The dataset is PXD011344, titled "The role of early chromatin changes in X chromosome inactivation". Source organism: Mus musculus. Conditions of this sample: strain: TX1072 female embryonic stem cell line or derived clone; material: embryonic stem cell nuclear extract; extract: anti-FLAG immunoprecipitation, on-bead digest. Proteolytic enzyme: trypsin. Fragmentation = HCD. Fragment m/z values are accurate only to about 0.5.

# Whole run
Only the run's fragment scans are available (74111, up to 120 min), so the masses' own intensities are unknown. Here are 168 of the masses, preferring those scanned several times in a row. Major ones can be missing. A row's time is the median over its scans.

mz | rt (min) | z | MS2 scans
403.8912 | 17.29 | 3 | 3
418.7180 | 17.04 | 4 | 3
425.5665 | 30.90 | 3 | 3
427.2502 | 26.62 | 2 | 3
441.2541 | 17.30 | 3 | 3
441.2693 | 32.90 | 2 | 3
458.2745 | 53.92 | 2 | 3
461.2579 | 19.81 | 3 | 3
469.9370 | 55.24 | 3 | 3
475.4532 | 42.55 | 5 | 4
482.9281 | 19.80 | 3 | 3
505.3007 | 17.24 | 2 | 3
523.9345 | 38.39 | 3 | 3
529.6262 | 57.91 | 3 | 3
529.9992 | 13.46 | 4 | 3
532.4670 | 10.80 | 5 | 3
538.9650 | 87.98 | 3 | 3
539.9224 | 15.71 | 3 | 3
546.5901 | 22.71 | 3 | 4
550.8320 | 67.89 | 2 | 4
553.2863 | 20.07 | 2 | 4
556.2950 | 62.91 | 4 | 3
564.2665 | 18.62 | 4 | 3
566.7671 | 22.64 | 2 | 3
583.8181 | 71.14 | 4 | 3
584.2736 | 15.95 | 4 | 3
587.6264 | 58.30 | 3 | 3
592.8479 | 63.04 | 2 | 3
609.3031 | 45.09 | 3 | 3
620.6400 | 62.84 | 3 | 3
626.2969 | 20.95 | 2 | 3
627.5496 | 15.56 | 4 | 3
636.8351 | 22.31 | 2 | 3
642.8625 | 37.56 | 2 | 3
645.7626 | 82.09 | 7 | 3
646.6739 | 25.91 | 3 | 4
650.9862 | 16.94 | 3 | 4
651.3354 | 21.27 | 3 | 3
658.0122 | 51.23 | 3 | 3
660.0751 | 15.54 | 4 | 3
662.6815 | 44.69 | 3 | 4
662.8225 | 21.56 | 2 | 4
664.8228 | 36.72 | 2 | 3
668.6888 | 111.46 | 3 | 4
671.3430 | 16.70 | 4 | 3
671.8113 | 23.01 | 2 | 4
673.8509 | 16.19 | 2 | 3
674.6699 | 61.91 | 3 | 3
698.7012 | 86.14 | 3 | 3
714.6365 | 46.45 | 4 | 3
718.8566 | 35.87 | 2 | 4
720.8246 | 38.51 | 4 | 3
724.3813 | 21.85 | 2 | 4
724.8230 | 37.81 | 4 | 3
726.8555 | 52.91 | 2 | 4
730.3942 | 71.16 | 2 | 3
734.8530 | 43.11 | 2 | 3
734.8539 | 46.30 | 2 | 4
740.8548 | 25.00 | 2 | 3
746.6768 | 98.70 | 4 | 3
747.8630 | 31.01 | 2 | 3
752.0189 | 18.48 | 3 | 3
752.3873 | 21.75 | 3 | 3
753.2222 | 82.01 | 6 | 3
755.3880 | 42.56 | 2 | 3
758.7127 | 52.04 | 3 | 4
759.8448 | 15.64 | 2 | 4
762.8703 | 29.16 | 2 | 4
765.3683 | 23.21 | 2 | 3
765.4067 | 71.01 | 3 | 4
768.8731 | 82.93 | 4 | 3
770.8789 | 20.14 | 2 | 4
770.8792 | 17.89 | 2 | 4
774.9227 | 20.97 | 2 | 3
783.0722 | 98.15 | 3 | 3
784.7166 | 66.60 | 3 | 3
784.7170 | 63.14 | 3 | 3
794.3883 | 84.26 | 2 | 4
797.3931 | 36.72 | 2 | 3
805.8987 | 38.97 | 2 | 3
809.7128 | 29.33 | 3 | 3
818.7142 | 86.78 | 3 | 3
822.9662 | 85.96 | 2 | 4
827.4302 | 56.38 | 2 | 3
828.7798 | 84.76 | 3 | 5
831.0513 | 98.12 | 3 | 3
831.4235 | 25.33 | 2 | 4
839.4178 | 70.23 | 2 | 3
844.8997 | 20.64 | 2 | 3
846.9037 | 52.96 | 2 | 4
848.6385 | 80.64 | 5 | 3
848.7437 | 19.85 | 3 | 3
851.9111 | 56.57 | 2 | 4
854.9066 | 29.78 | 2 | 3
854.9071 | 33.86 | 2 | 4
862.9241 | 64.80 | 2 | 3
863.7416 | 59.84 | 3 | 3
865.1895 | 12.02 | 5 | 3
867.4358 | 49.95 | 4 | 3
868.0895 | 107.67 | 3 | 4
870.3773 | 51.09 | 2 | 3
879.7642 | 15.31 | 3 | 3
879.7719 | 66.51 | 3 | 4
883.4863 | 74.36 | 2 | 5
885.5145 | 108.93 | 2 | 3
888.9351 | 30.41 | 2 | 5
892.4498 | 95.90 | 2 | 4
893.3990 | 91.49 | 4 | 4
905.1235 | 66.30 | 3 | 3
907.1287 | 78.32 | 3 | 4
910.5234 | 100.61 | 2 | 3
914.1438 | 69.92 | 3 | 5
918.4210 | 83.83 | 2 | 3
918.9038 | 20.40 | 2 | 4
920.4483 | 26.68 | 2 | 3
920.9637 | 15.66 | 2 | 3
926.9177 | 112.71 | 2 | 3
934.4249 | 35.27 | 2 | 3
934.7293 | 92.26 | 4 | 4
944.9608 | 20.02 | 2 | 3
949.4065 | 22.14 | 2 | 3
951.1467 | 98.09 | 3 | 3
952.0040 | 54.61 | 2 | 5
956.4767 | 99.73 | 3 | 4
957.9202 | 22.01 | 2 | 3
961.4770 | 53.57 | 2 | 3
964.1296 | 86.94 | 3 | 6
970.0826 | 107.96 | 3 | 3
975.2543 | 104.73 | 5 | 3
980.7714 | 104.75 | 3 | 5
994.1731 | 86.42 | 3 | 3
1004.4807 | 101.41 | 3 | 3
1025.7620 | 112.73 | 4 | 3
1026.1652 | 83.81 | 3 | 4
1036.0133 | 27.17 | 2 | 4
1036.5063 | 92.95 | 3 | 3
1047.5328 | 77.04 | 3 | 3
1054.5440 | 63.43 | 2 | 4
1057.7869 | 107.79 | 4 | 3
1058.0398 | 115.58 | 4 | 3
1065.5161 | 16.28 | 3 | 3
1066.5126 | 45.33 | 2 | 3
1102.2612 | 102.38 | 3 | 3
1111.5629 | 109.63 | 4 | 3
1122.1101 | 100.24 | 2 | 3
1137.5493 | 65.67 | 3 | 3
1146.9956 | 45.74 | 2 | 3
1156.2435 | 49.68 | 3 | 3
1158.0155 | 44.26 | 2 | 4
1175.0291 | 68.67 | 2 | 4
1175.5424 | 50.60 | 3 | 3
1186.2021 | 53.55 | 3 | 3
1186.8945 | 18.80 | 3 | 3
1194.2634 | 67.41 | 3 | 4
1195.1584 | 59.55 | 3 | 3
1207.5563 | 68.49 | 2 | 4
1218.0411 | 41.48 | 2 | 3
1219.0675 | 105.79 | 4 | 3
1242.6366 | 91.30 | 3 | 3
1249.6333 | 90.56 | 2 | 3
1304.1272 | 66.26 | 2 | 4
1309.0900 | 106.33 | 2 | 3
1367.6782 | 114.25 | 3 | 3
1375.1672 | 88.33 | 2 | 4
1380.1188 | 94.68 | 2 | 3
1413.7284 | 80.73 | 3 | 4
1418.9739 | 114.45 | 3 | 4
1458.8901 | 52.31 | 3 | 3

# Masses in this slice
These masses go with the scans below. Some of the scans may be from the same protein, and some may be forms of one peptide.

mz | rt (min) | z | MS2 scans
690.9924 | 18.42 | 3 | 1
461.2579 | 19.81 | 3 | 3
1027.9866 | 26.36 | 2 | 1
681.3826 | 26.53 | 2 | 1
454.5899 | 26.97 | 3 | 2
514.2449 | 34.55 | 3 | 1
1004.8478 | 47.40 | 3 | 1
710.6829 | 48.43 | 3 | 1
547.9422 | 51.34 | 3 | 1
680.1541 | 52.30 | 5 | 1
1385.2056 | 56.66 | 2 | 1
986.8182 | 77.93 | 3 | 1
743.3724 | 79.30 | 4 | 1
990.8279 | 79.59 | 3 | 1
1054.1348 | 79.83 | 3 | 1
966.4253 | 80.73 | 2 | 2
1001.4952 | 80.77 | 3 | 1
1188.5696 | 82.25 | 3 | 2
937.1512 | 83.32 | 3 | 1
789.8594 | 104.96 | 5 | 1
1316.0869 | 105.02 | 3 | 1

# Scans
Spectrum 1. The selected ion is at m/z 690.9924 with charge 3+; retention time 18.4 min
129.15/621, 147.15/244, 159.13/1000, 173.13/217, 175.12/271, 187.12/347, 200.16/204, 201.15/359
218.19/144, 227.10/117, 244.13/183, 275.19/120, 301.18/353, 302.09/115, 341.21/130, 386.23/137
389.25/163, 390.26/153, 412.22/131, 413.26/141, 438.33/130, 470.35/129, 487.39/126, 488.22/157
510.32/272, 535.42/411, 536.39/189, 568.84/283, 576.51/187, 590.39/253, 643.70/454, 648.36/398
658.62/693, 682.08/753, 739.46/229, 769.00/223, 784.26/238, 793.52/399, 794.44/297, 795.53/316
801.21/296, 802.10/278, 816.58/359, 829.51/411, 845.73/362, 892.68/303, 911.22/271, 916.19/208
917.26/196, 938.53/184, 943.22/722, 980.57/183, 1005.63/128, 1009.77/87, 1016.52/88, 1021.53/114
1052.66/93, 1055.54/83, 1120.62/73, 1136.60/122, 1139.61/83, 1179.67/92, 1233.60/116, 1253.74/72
Sequence: SVNLM[Oxidation]EQNSNNSAMPYKK
ID confidence: 0.98
Other possibilities: none close
From: Supervillin (Svil, Q8K4L3)
Assignments: y1-H2O = 129.15, y1 = 147.15, a2 = 159.13, b2 = 187.12, y2 = 275.19, b3 = 301.18, a4 = 386.23, y3 = 438.33, b9 2+ = 510.32, y4 = 535.42, y4 13C = 536.39, y5-H2O = 648.36, b14 2+ = 769.00, y14 2+ = 829.51, y8 = 938.53, y16 2+ = 943.22, y9 = 1052.66, y10 = 1139.61, y11 = 1253.74

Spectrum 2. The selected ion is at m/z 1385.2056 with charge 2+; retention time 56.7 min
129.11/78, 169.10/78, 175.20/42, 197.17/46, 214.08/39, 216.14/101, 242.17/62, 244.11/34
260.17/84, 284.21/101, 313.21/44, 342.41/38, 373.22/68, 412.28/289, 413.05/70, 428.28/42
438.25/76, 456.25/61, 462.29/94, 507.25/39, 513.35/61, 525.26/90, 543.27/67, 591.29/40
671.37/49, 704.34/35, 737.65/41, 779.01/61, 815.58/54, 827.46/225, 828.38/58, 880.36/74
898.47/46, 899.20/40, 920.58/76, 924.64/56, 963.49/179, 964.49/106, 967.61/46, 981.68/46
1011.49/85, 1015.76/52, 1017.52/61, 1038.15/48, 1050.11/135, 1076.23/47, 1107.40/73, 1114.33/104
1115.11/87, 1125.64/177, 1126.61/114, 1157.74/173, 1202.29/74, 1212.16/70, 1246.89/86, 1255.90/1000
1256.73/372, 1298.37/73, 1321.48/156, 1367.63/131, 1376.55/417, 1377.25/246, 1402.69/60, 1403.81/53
Sequence: GTTPVSKPLEDIEARPDMQLESDLK
ID confidence: 0.99
Other possibilities: none close
From: Supervillin (Svil, Q8K4L3)
Assignments: y1-H2O = 129.11, b3 or y2 = 260.17, a5 = 428.28, b5-H2O = 438.25, b5 = 456.25, y4 = 462.29, b6-H2O = 525.26, b6 = 543.27, y5 = 591.29, b7 = 671.37, y6 = 704.34, y15 2+ = 880.36, y8 = 963.49, y8 13C = 964.49, y18 2+ = 1050.11, y19 2+ = 1114.33, b11 = 1125.64, b11 13C = 1126.61, y20 2+ = 1157.74, y22-H2O 2+ or b23-H2O 2+ = 1246.89, y22 2+ or b23 2+ = 1255.90, b13 = 1367.63, prec-H2O 2+ = 1376.55, y12 = 1402.69, y12 13C = 1403.81

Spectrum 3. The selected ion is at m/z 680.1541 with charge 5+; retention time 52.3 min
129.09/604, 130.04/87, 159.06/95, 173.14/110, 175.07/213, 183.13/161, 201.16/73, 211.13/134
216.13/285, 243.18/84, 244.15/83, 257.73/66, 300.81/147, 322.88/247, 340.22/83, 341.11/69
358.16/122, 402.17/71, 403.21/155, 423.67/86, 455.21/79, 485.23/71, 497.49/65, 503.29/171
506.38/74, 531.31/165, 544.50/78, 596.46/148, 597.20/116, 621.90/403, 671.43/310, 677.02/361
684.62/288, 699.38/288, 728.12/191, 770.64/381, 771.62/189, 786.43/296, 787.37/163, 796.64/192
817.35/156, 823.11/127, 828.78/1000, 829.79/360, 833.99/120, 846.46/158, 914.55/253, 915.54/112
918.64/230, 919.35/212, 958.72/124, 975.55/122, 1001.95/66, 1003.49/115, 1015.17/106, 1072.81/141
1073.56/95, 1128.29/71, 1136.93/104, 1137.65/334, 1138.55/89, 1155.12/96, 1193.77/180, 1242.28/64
Sequence: SRGTTPVSKPLEDIEARPDMQLESDLKLDR
ID confidence: 0.99
Other possibilities: none close
From: Supervillin (Svil, Q8K4L3)
Assignments: y1 = 175.07, a2 = 216.13, b6 2+ = 300.81, y5 2+ = 322.88, b4 = 402.17, y3 = 403.21, b5-H2O = 485.23, b5 = 503.29, b10 2+ = 506.38, y4 = 531.31, y15 3+ = 596.46, b7 = 699.38, b21 3+ = 770.64, b8 = 786.43, b8 13C = 787.37, y21 3+ = 828.78, y7 = 846.46, b9 = 914.55, b9 13C = 915.54, b25 3+ = 918.64, y16 2+ = 958.72, y8 = 975.55, y17 2+ = 1015.17, y18 2+ = 1072.81, y19-H2O 2+ = 1128.29, y19 2+ = 1136.93, b21 2+ = 1155.12, y20 2+ = 1193.77, y21 2+ = 1242.28

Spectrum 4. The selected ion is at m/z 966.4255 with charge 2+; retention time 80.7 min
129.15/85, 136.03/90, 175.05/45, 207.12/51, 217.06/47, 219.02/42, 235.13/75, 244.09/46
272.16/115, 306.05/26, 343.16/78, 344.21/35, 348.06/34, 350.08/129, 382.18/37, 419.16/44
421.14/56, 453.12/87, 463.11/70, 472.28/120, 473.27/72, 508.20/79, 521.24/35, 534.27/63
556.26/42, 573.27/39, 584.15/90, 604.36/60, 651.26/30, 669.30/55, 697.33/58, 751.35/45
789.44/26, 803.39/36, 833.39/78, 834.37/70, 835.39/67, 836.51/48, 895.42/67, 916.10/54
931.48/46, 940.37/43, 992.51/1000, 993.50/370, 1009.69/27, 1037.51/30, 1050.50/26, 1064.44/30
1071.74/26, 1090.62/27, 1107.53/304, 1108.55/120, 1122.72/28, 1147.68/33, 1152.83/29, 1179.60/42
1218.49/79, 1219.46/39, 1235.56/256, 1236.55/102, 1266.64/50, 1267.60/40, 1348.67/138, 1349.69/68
Sequence: AYDCMLQDPGSFNFAPR
ID confidence: 0.99
Other possibilities: none close
From: Supervillin (Svil, Q8K4L3)
Assignments: immonium Y = 136.03, y1 = 175.05, a2 = 207.12, b2-H2O = 217.06, b2 = 235.13, y2 = 272.16, y3 = 343.16, b3 = 350.08, b4 = 453.12, y4-H2O = 472.28, a5 = 556.26, b5 = 584.15, y5 = 604.36, a6 = 669.30, b6 = 697.33, y6 = 751.35, y8 = 895.42, b8 = 940.37, y9 = 992.51, y9 13C = 993.50, b9 = 1037.51, y10 = 1107.53, y10 13C = 1108.55, y11-NH3 = 1218.49, y11-NH3 13C = 1219.46, y11 = 1235.56, y11 13C = 1236.55, y12 = 1348.67, y12 13C = 1349.69

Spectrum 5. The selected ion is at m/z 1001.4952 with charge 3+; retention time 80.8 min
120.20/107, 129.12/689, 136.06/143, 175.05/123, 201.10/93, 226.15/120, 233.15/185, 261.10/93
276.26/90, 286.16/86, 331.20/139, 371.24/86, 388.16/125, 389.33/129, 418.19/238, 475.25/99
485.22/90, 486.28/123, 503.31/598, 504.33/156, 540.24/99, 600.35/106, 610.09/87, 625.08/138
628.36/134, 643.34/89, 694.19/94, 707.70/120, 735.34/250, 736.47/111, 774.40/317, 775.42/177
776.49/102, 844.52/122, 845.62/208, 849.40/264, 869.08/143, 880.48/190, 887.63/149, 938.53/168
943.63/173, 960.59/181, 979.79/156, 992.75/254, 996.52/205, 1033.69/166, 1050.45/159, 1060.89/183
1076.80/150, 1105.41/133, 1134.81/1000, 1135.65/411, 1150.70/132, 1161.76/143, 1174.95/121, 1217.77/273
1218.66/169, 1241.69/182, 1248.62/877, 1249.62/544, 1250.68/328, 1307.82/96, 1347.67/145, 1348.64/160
Sequence: LFKNPCAM[Dioxidation]FASGEVKVPVGDSFLDSPSK
ID confidence: 0.20
Other possibilities: LFKNPC[Dioxidation]AMFASGEVKVPVGDSFLDSPSK 0.15; something else 0.65
Localization is not certain.
From: Supervillin (Svil, Q8K4L3), if the peptide is right
Assignments for the first candidate: immonium F = 120.20, y1-H2O = 129.12, a2 = 233.15, b2 = 261.10, y3 = 331.20, b3-H2O = 371.24, b3 = 389.33, y4 = 418.19, b4-H2O = 485.22, b4-NH3 = 486.28, b4 = 503.31, b4 13C = 504.33, b5 = 600.35, y6-H2O = 628.36, b7 = 774.40, b16-H2O 2+ = 869.08, y8 = 880.48, y20 2+ = 1033.69, b21 2+ = 1105.41, y22 2+ = 1150.70, y12 = 1248.62, y12 13C = 1249.62, y25 2+ = 1307.82, y13 = 1347.67

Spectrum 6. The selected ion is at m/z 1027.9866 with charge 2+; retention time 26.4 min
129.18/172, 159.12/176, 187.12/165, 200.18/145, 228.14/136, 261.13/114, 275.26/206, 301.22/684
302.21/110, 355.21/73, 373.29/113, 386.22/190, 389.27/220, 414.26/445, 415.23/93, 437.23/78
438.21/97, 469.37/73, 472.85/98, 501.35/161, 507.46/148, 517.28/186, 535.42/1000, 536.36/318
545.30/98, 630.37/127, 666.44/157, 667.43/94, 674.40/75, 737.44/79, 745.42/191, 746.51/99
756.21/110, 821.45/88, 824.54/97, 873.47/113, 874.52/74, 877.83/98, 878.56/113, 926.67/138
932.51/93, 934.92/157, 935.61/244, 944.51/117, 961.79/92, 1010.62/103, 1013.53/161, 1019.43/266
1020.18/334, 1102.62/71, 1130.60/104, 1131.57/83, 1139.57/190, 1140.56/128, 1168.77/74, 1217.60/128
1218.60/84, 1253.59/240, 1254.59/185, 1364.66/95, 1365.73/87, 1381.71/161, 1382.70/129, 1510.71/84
Relative to scan 1, this peptide measures about 16.00 Da lighter. Recurring here: that scan's b2, b3, y2, y3, y4, y10 and y11. Shifted by that mass, divided by the ion's charge: scan 1's y14 2+ to 821.45, y16 2+ to 934.92.
Sequence: SVNLMEQNSNNSAMPYKK
ID confidence: 0.99
Other possibilities: none close
From: Supervillin (Svil, Q8K4L3)
Assignments: y1-H2O = 129.18, a2 = 159.12, b2 = 187.12, y2 = 275.26, b3 = 301.22, a4 = 386.22, b4 = 414.26, b4 13C = 415.23, y3 = 438.21, a5 or y4-H2O = 517.28, y4 = 535.42, y4 13C = 536.36, b5 = 545.30, y5 = 666.44, b6 = 674.40, y6 = 737.44, y14 2+ = 821.45, y7 = 824.54, y16 2+ = 934.92, y10 = 1139.57, y10 13C = 1140.56, y11 = 1253.59, y11 13C = 1254.59, y12-NH3 = 1364.66, y12-NH3 13C = 1365.73, y12 = 1381.71, y12 13C = 1382.70, y13 = 1510.71

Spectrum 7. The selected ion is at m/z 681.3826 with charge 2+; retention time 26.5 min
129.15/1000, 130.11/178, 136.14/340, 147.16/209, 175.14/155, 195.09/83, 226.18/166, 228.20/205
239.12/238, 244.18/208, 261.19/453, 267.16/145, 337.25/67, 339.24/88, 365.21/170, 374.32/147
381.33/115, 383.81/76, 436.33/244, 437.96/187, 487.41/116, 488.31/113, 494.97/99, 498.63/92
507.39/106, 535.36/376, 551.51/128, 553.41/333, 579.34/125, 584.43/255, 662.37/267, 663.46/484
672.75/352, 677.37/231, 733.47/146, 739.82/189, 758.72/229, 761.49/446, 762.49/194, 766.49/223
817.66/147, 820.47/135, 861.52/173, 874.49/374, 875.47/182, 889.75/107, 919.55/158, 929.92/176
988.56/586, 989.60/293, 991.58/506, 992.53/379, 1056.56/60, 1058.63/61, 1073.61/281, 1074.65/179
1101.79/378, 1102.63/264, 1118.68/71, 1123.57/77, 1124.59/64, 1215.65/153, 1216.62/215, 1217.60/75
Sequence: SRTSMVVLNINK
ID confidence: 0.99
Other possibilities: none close
From: Supervillin (Svil, Q8K4L3)
Assignments: y1-H2O = 129.15, y1 = 147.16, b2-H2O = 226.18, b2 = 244.18, y2 = 261.19, y3 = 374.32, b7 2+ = 381.33, b8 2+ = 437.96, y4 = 488.31, b9 2+ = 494.97, y5-NH3 = 584.43, b6 = 662.37, prec-H2O 2+ = 672.75, a7 = 733.47, b7 = 761.49, b7 13C = 762.49, b8 = 874.49, b8 13C = 875.47, b9 = 988.56, b9 13C = 989.60, a10 = 1073.61, b10 = 1101.79, b10 13C = 1102.63, y10 = 1118.68, b11 = 1215.65

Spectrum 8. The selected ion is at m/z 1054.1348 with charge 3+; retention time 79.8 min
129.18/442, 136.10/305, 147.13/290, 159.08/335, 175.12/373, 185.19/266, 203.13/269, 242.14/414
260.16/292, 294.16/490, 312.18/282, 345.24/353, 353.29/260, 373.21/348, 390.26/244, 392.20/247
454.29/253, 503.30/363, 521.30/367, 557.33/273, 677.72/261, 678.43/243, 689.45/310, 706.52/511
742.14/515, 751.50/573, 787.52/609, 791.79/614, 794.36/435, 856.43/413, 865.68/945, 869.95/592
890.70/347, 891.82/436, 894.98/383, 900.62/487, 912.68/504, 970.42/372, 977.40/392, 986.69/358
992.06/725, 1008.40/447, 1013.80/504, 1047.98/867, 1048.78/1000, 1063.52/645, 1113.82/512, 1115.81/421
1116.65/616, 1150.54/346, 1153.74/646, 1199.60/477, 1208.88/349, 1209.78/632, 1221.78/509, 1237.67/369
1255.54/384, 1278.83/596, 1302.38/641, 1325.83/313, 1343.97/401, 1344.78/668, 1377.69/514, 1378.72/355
Sequence: no peptide assigned

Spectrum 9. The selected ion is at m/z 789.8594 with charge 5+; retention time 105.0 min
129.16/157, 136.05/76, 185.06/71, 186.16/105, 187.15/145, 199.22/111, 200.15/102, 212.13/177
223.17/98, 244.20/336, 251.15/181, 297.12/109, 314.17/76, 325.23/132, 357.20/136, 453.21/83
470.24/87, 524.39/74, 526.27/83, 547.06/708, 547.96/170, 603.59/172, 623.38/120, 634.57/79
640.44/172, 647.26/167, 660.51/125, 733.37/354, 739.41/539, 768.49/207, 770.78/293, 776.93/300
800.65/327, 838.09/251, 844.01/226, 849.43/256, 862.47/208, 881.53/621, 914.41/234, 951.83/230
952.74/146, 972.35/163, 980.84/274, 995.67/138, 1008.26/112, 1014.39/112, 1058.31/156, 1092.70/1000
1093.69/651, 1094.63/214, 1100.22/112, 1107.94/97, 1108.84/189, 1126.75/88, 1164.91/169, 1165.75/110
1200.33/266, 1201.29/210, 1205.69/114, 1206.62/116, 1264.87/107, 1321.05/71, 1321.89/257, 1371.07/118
Sequence: HLQLAIRNDEELNKLLGGVTIAQGGVLPNIQAVLLPK
ID confidence: 0.99
Other possibilities: none close
From: Histone H2AX (H2ax, P27661)
Assignments: y1-H2O = 129.16, a2 = 223.17, y2 = 244.20, b2 = 251.15, y3 = 357.20, y4 = 470.24, y10 2+ = 547.06, y11 2+ = 603.59, y6-NH3 = 623.38, y6 = 640.44, b11 2+ = 660.51, b20 3+ = 739.41, y7 = 768.49, b21 3+ = 776.93, y24 3+ or b22 3+ = 800.65, b14 2+ = 838.09, b24 3+ = 862.47, y8 = 881.53, b26 3+ = 914.41, y9 = 995.67, b18 2+ = 1008.26, y10 = 1092.70, y10 13C = 1093.69, b21 2+ = 1164.91, b22 2+ or y24 2+ = 1200.33, y11 = 1205.69, b25 2+ = 1321.05, b26 2+ = 1371.07

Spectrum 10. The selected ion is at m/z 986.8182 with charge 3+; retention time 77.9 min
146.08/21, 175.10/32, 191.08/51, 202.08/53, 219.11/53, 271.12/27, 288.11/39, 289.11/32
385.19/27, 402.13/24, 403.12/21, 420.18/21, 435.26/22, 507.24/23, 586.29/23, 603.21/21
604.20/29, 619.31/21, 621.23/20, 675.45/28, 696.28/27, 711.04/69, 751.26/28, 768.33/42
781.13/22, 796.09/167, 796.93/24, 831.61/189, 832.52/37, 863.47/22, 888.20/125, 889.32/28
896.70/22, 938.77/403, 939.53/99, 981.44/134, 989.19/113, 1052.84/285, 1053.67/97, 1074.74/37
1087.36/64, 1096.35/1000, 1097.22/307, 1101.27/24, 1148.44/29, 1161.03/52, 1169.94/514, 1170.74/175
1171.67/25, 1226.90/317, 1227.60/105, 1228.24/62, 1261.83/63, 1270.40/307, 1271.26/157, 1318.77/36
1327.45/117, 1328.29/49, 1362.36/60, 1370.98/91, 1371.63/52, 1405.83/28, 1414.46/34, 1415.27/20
Sequence: MSSNSNFSEVTLAGLASRENFSNINLR
ID confidence: 0.99
Other possibilities: none close
From: Supervillin (Svil, Q8K4L3)
Assignments: y1 = 175.10, a2 = 191.08, b2 = 219.11, y2-NH3 = 271.12, b4 = 420.18, b5 = 507.24, b6-H2O = 603.21, b6-NH3 = 604.20, b6 = 621.23, y11 2+ = 675.45, y12 2+ = 711.04, b7-NH3 = 751.26, b7 = 768.33, y14 2+ = 796.09, y15 2+ = 831.61, y7 = 863.47, y16 2+ = 888.20, y17 2+ = 938.77, y19 2+ = 1052.84, y20 2+ = 1096.35, y21 2+ = 1169.94, y22 2+ = 1226.90, y23 2+ = 1270.40, y24 2+ or b25-H2O 2+ = 1327.45, y25 2+ = 1370.98, y26 2+ = 1414.46

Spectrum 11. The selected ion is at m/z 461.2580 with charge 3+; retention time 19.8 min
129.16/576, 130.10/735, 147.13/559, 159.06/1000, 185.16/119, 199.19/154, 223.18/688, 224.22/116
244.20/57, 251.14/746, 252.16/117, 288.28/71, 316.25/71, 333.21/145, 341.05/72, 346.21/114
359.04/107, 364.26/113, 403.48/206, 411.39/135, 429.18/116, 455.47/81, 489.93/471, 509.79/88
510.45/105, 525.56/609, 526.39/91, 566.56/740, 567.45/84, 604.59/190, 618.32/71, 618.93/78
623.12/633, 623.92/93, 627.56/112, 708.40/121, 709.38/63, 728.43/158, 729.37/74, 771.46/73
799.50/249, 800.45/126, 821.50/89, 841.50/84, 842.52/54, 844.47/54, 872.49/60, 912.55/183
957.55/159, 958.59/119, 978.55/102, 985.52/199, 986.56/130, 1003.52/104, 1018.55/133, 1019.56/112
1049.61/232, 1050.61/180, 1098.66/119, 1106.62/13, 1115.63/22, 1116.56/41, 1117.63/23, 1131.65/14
Sequence: HLITVREEAWK
ID confidence: 0.99
Other possibilities: none close
From: Supervillin (Svil, Q8K4L3)
Assignments: y1-H2O = 129.16, y1-NH3 = 130.10, y1 = 147.13, immonium W = 159.06, a2 = 223.18, b2 = 251.14, y2-NH3 = 316.25, y2 = 333.21, b3-H2O = 346.21, b3 = 364.26, prec-H2O 3+ = 455.47, b8 2+ = 489.93, y8 2+ = 509.79, b9 2+ = 525.56, y9 2+ = 566.56, b10 2+ = 618.32, y10 2+ = 623.12, b8 = 978.55, y8 = 1018.55, b9 = 1049.61, b9 13C = 1050.61, y9 = 1131.65

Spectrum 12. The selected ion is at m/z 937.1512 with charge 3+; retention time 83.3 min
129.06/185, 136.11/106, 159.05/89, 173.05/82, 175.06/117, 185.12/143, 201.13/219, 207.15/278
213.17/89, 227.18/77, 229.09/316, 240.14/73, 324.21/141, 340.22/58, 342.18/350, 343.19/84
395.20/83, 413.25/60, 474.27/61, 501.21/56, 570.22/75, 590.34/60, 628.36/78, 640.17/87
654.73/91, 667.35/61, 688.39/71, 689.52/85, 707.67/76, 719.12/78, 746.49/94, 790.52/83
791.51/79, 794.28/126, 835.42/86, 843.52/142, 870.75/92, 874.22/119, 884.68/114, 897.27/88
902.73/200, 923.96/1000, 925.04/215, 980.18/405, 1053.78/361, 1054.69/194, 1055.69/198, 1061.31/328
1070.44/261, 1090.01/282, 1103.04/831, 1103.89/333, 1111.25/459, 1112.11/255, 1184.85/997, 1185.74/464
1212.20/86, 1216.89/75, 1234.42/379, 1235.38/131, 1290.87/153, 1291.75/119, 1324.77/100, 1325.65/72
Sequence: EVLVFDFGSEVYVWHGKEVTLAQR via the M+1 peak
ID confidence: 0.98
Other possibilities: none close
From: Supervillin (Svil, Q8K4L3)
Assignments: immonium Y = 136.11, immonium W = 159.05, y1 = 175.06, a2 = 201.13, b2 = 229.09, b3-H2O = 324.21, b3 = 342.18, a4 = 413.25, y9 2+ = 501.21, y13 2+ = 794.28, y14 2+ = 843.52, b16-H2O 2+ = 923.96, y17 2+ = 980.18, y18 2+ = 1053.78, b18 2+ = 1061.31, y19 2+ or b19 2+ = 1111.25, y20 2+ = 1184.85, y21 2+ = 1234.42, y22 2+ = 1290.87, y11 = 1324.77, y11 13C = 1325.65

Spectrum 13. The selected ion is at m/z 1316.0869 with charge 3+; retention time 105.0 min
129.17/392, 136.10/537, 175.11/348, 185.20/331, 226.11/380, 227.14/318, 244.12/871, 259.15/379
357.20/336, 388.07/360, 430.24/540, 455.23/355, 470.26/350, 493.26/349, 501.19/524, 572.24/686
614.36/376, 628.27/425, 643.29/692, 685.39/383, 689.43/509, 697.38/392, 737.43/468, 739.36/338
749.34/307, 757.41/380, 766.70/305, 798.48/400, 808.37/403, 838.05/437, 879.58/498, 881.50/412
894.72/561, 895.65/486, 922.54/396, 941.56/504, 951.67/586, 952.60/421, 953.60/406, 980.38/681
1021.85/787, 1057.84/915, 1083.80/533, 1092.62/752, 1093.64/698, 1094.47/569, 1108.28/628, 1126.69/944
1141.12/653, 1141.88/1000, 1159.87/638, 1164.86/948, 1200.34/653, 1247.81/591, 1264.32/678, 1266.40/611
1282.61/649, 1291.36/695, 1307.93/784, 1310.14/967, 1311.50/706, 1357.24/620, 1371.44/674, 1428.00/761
Against scan 9, this peptide measures about 0.98 Da heavier. Recurring here: that scan's b26 2+, y2, y3, y4, y8 and y10.
Sequence: HLQ[Deamidated]LAIRNDEELNKLLGGVTIAQGGVLPNIQAVLLPK
ID confidence: 0.60
Other possibilities: HLQLAIRNDEELNKLLGGVTIAQGGVLPN[Deamidated]IQAVLLPK 0.10; something else 0.30
Localization is not certain.
From: Histone H2AX (H2ax, P27661), if the peptide is right
Assignments for the first candidate: y2-H2O = 226.11, y2 = 244.12, y3 = 357.20, y4 = 470.26, b4 = 493.26, y8 = 881.50, b16 2+ = 951.67, y10 = 1092.62, b33 3+ = 1159.87, y24 2+ = 1200.34, prec-H2O 3+ = 1310.14, b26 2+ = 1371.44, b27 2+ = 1428.00

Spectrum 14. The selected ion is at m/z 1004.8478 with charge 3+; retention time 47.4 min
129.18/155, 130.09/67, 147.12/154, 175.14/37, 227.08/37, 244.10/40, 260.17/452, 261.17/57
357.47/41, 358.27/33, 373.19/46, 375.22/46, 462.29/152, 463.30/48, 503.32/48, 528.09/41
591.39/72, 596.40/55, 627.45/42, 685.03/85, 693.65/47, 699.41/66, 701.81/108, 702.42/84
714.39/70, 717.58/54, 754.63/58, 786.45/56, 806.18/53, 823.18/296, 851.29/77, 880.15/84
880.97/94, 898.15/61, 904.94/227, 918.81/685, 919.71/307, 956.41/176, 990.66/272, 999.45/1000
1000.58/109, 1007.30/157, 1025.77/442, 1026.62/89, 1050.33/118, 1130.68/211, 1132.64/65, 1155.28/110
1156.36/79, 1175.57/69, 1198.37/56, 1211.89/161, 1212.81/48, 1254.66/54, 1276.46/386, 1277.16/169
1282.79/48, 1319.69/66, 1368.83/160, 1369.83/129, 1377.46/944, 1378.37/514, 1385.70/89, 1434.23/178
Compared with scan 2, the neutral mass is about 243.12 Da heavier. The peaks in common include scan 2's y4, y5 and y18 2+. Moved by the same mass: scan 2's b5 to 699.41 (b7 here), b6 to 786.45 (b8 here).
Sequence: SRGTTPVSKPLEDIEARPDMQLESDLK
ID confidence: 0.99
Other possibilities: none close
From: Supervillin (Svil, Q8K4L3)
Assignments: y1-H2O = 129.18, y1 = 147.12, b2-NH3 = 227.08, b2 = 244.10, y2 = 260.17, y3 = 375.22, y4 = 462.29, y4 13C = 463.30, b5 = 503.32, y5 = 591.39, b12 2+ = 627.45, b13 2+ = 685.03, b7 = 699.41, y12 2+ = 701.81, b8 = 786.45, b15 2+ = 806.18, y14 2+ = 823.18, b24 3+ or y15 2+ = 880.15, y24 3+ = 904.94, b25 3+ = 918.81, b26 3+ = 956.41, b19 2+ = 1025.77, y18 2+ = 1050.33, b21 2+ = 1155.28, y10 = 1175.57, y21-H2O 2+ = 1198.37, b22 2+ = 1211.89, b23 2+ = 1276.46, b24 2+ = 1319.69, b13 or b25-NH3 2+ = 1368.83, b25 2+ = 1377.46, y12-NH3 or y25 2+ = 1385.70

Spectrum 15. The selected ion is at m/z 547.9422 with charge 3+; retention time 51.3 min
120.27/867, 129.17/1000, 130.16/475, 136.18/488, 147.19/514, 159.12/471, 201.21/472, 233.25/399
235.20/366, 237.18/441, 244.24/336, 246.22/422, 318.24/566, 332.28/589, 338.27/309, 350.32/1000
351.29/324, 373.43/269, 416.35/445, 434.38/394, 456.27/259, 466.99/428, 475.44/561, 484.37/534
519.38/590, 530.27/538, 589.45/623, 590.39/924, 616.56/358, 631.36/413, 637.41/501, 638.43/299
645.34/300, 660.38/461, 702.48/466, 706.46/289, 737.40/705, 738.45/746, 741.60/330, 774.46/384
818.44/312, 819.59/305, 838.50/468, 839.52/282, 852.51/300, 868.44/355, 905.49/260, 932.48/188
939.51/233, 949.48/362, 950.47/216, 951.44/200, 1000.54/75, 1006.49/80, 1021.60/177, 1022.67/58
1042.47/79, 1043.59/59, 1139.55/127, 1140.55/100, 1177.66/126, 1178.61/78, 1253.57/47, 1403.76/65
Sequence: LFKNPCAMFASGEVK
ID confidence: 0.99
Other possibilities: none close
From: Supervillin (Svil, Q8K4L3)
Assignments: immonium F = 120.27, y1-H2O = 129.17, y1 = 147.19, a2 = 233.25, y2 = 246.22, y5 = 519.38, y6 = 590.39, y7 = 737.40, b7 = 774.46, y8 = 868.44, b8 = 905.49, y9 = 939.51, y10 = 1042.47, y10 13C = 1043.59, y11 = 1139.55, y11 13C = 1140.55, y12 = 1253.57

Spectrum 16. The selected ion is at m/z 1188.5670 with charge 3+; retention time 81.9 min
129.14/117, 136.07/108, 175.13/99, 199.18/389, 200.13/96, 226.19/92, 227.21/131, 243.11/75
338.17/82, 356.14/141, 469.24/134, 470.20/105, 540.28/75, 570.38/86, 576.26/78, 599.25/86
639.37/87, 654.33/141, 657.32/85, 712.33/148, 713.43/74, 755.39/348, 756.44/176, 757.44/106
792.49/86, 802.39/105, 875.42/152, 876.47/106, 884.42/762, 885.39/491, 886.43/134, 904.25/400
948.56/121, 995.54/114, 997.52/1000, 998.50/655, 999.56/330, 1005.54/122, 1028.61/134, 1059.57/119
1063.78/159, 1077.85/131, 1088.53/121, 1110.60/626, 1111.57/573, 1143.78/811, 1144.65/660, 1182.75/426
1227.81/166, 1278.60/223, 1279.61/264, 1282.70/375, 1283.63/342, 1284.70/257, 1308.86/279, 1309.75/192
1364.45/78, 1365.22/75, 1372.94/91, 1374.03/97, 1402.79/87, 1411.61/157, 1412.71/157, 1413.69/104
Sequence: LLGGQTSYQSAGDPKEDELYETAIIETNCVYR
ID confidence: 0.99
Other possibilities: none close
From: Supervillin (Svil, Q8K4L3)
Assignments: immonium Y = 136.07, y1 = 175.13, a2 = 199.18, b2 = 227.21, y2 = 338.17, b5 = 469.24, y4 = 540.28, b6 = 570.38, b7-H2O = 639.37, y5 = 654.33, b7 = 657.32, y6 = 755.39, y6 13C = 756.44, a8 = 792.49, b8-H2O = 802.39, y7 = 884.42, y7 13C = 885.39, b9 = 948.56, b19 2+ = 995.54, y8 = 997.52, y8 13C = 998.50, b11-H2O = 1088.53, y9 = 1110.60, y19 2+ = 1143.78, prec-H2O 3+ = 1182.75, b23 2+ = 1227.81, b13 = 1278.60, y11 = 1282.70, y11 13C = 1283.63, y23 2+ = 1308.86, y24-NH3 2+ = 1364.45, y24 2+ = 1372.94, y12 = 1411.61, y12 13C = 1412.71

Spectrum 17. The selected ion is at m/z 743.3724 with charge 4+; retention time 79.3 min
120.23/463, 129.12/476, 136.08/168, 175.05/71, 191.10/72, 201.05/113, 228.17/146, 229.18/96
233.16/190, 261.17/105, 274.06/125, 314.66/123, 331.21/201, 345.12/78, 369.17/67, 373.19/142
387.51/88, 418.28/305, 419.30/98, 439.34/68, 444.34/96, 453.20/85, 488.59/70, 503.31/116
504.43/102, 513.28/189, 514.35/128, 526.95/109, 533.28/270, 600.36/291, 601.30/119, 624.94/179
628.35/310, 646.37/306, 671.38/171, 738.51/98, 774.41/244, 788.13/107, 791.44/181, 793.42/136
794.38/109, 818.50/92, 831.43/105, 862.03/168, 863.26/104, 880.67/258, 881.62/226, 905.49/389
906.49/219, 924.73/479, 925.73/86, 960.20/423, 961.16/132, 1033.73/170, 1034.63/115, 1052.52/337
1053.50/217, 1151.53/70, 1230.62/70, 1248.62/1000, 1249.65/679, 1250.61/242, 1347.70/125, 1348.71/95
Sequence: LFKNPCAMFASGEVKVPVGDSFLDSPSK
ID confidence: 0.99
Other possibilities: none close
From: Supervillin (Svil, Q8K4L3)
Assignments: immonium F = 120.23, y1-H2O = 129.12, a2 = 233.16, b2 = 261.17, y3 = 331.21, y4 = 418.28, y4 13C = 419.30, b8 2+ = 453.20, b4 = 503.31, b9 2+ or y10 2+ = 526.95, y5 = 533.28, b5 = 600.36, b5 13C = 601.30, y12 2+ = 624.94, y6-H2O = 628.35, y6 = 646.37, y14 2+ = 738.51, b7 = 774.41, y15 2+ = 788.13, y7 = 793.42, b16 2+ = 862.03, b8 = 905.49, b8 13C = 906.49, y18 2+ = 924.73, y19 2+ or b18 2+ = 960.20, y20 2+ = 1033.73, y10 or b9 = 1052.52, y11 = 1151.53, y12-H2O = 1230.62, y12 = 1248.62, y12 13C = 1249.65, y13 = 1347.70, y13 13C = 1348.71

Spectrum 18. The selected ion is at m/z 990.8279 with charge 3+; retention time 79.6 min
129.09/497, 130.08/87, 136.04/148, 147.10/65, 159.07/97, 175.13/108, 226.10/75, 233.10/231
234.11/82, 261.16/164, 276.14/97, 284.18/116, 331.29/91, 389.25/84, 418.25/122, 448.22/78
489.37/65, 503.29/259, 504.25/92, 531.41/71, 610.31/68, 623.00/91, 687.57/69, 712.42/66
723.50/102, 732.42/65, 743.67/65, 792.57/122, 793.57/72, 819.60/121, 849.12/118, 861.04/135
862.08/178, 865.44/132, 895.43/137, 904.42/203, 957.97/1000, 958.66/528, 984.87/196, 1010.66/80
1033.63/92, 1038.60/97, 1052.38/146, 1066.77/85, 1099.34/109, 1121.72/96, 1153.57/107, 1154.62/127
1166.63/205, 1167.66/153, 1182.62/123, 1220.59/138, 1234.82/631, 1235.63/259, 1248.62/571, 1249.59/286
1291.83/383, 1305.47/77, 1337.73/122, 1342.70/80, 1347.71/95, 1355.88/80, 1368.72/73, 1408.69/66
Same neutral mass as scan 17, in a different charge state and at about the same time. Shared peaks include that scan's b2, b4, b16 2+, y3, y4, y12, y13 and y20 2+.
Sequence: LFKNPCAMFASGEVKVPVGDSFLDSPSK
ID confidence: 0.90
Other possibilities: none close
From: Supervillin (Svil, Q8K4L3)
Assignments: y1-H2O = 129.09, y1 = 147.10, a2 = 233.10, y2 = 234.11, b2 = 261.16, y3 = 331.29, b3 = 389.25, y4 = 418.25, b4 = 503.29, b4 13C = 504.25, b16 2+ = 862.08, y26 3+ = 904.42, prec-H2O 3+ = 984.87, y20 2+ = 1033.63, y10 or b9 = 1052.38, y21 2+ = 1099.34, a11 = 1182.62, y24 2+ = 1234.82, y12 = 1248.62, y25 2+ = 1291.83, y13 = 1347.71, y26 2+ = 1355.88, a13 = 1368.72

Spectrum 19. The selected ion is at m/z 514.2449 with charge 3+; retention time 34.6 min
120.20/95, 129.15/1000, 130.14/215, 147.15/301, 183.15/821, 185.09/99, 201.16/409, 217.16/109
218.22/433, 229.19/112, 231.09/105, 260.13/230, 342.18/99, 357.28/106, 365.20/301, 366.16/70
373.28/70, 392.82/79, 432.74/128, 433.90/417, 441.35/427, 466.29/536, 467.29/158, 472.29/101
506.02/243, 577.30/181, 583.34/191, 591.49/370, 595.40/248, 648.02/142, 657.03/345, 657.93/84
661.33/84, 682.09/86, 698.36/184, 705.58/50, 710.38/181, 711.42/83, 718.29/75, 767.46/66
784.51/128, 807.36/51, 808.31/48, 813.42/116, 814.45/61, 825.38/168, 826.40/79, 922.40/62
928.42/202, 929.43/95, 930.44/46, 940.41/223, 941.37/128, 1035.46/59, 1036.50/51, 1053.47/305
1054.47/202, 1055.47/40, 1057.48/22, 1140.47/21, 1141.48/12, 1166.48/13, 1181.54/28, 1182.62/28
Sequence: EVMKLDDDETFAK
ID confidence: 0.99
Other possibilities: none close
From: Supervillin (Svil, Q8K4L3)
Assignments: immonium F = 120.20, y1-H2O = 129.15, y1 = 147.15, y3 2+ = 183.15, a2 = 201.16, y2 = 218.22, b2 = 229.19, b3-H2O = 342.18, y3 = 365.20, y3 13C = 366.16, y4 = 466.29, y4 13C = 467.29, y5-H2O = 577.30, b5-H2O = 583.34, y10 2+ = 591.49, y5 = 595.40, y11-H2O 2+ = 648.02, y11 2+ = 657.03, y6 = 710.38, y6 13C = 711.42, y7-H2O = 807.36, b7-H2O = 813.42, b7-H2O 13C = 814.45, y7 = 825.38, y7 13C = 826.40, y8-H2O = 922.40, b8-H2O = 928.42, b8-H2O 13C = 929.43, y8 = 940.41, y8 13C = 941.37, y9-H2O = 1035.46, y9 = 1053.47, y9 13C = 1054.47, b9-H2O = 1057.48, y10 = 1181.54

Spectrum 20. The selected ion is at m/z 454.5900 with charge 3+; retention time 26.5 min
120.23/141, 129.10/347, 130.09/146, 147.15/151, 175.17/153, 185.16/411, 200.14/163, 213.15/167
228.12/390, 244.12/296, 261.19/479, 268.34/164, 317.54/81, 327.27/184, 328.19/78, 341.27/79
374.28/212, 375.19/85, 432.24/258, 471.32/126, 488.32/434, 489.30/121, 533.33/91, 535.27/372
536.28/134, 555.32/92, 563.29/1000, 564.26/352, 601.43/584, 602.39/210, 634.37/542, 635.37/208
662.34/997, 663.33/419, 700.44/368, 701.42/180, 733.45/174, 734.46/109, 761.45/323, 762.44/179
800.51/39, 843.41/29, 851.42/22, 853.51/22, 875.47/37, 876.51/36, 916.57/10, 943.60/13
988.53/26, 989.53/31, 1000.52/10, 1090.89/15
The same neutral mass as scan 7, in a different charge state and at about the same time. Shared peaks include that scan's b6, b7, b9, y1, y2, y3 and y4.
Sequence: SRTSMVVLNINK
ID confidence: 0.99
Other possibilities: none close
From: Supervillin (Svil, Q8K4L3)
Assignments: y1-H2O = 129.10, y1 = 147.15, b2 or y2-NH3 = 244.12, y2 = 261.19, b3-H2O = 327.27, y3 = 374.28, b4 = 432.24, y4-NH3 = 471.32, y4 = 488.32, y4 13C = 489.30, a5 = 535.27, b5 = 563.29, b5 13C = 564.26, y5 = 601.43, y5 13C = 602.39, b6 = 662.34, b6 13C = 663.33, y6 = 700.44, y6 13C = 701.42, b7 = 761.45, b7 13C = 762.44, b9 = 988.53

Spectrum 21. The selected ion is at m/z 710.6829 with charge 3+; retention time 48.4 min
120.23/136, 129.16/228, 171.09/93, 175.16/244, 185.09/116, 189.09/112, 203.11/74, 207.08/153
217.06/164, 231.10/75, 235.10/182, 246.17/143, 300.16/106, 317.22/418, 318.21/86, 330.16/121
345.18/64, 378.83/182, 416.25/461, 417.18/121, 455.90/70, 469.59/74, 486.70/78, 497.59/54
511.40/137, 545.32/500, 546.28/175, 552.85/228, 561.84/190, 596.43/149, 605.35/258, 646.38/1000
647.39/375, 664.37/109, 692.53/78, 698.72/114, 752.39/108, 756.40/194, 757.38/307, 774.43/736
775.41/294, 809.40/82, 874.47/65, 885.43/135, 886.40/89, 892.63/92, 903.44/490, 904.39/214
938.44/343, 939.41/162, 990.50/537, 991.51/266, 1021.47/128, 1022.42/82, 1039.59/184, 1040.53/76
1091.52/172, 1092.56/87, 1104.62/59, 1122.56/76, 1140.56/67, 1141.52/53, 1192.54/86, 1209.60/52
Sequence: FSLKEFGETTSEQTEVAAR
ID confidence: 0.99
Other possibilities: none close
From: Supervillin (Svil, Q8K4L3)
Assignments: y1 = 175.16, a2 = 207.08, b2-H2O = 217.06, b2 = 235.10, y2 = 246.17, y3-NH3 = 300.16, y3 = 317.22, b3-H2O = 330.16, y4 = 416.25, y4 13C = 417.18, y9-H2O 2+ = 486.70, b9-H2O 2+ = 511.40, y5 = 545.32, b10-H2O 2+ = 561.84, b5 = 605.35, y6 = 646.38, y6 13C = 647.39, b6 = 752.39, y7-H2O = 756.40, y7-NH3 = 757.38, y7 = 774.43, y7 13C = 775.41, b7 = 809.40, y8-H2O = 885.43, y8 = 903.44, y8 13C = 904.39, b8 = 938.44, b8 13C = 939.41, y9 = 990.50, y9 13C = 991.51, b9-H2O = 1021.47, b9-H2O 13C = 1022.42, b9 = 1039.59, b9 13C = 1040.53, y10 = 1091.52, y10 13C = 1092.56, b10-H2O = 1122.56, b10 = 1140.56, b10 13C = 1141.52, y11 = 1192.54, b11-H2O = 1209.60

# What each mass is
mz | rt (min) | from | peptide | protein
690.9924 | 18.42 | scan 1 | SVNLM[Oxidation]EQNSNNSAMPYKK | Svil
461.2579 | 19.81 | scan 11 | HLITVREEAWK | Svil
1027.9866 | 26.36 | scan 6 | SVNLMEQNSNNSAMPYKK | Svil
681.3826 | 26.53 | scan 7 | SRTSMVVLNINK | Svil
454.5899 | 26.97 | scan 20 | SRTSMVVLNINK | Svil
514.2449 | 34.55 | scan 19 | EVMKLDDDETFAK | Svil
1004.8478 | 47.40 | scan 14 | SRGTTPVSKPLEDIEARPDMQLESDLK | Svil
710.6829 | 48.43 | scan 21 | FSLKEFGETTSEQTEVAAR | Svil
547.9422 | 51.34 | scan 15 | LFKNPCAMFASGEVK | Svil
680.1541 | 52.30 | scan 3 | SRGTTPVSKPLEDIEARPDMQLESDLKLDR | Svil
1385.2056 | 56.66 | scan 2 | GTTPVSKPLEDIEARPDMQLESDLK | Svil
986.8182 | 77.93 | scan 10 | MSSNSNFSEVTLAGLASRENFSNINLR | Svil
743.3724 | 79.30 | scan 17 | LFKNPCAMFASGEVKVPVGDSFLDSPSK | Svil
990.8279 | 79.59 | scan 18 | LFKNPCAMFASGEVKVPVGDSFLDSPSK | Svil
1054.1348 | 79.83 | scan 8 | unknown | -
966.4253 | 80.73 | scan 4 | AYDCMLQDPGSFNFAPR | Svil
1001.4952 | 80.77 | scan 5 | LFKNPCAM[Dioxidation]FASGEVKVPVGDSFLDSPSK (only a guess) | Svil, if the peptide is right
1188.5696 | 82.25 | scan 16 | LLGGQTSYQSAGDPKEDELYETAIIETNCVYR | Svil
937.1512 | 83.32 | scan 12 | EVLVFDFGSEVYVWHGKEVTLAQR via the M+1 peak | Svil
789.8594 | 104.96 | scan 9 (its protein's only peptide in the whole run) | HLQLAIRNDEELNKLLGGVTIAQGGVLPNIQAVLLPK | H2ax (rests on one peptide)
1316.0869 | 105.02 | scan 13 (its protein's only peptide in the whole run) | HLQ[Deamidated]LAIRNDEELNKLLGGVTIAQGGVLPNIQAVLLPK (uncertain) | H2ax, if the peptide is right (rests on one peptide)

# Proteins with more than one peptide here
- Scans 1, 2, 3, 4, 6, 7, 10, 11, 12, 14, 15, 16, 17, 18, 19, 20 and 21: 14 peptides of Supervillin (Svil, Q8K4L3). These scans cover residues 1010-1028, 1053-1080, 1145-1155, 1196-1225, 1254-1266, 1354-1398, 1492-1523, 1549-1572, 1864-1875 and 1942-1958 of its 2170 residues. Scan 5 may belong here too.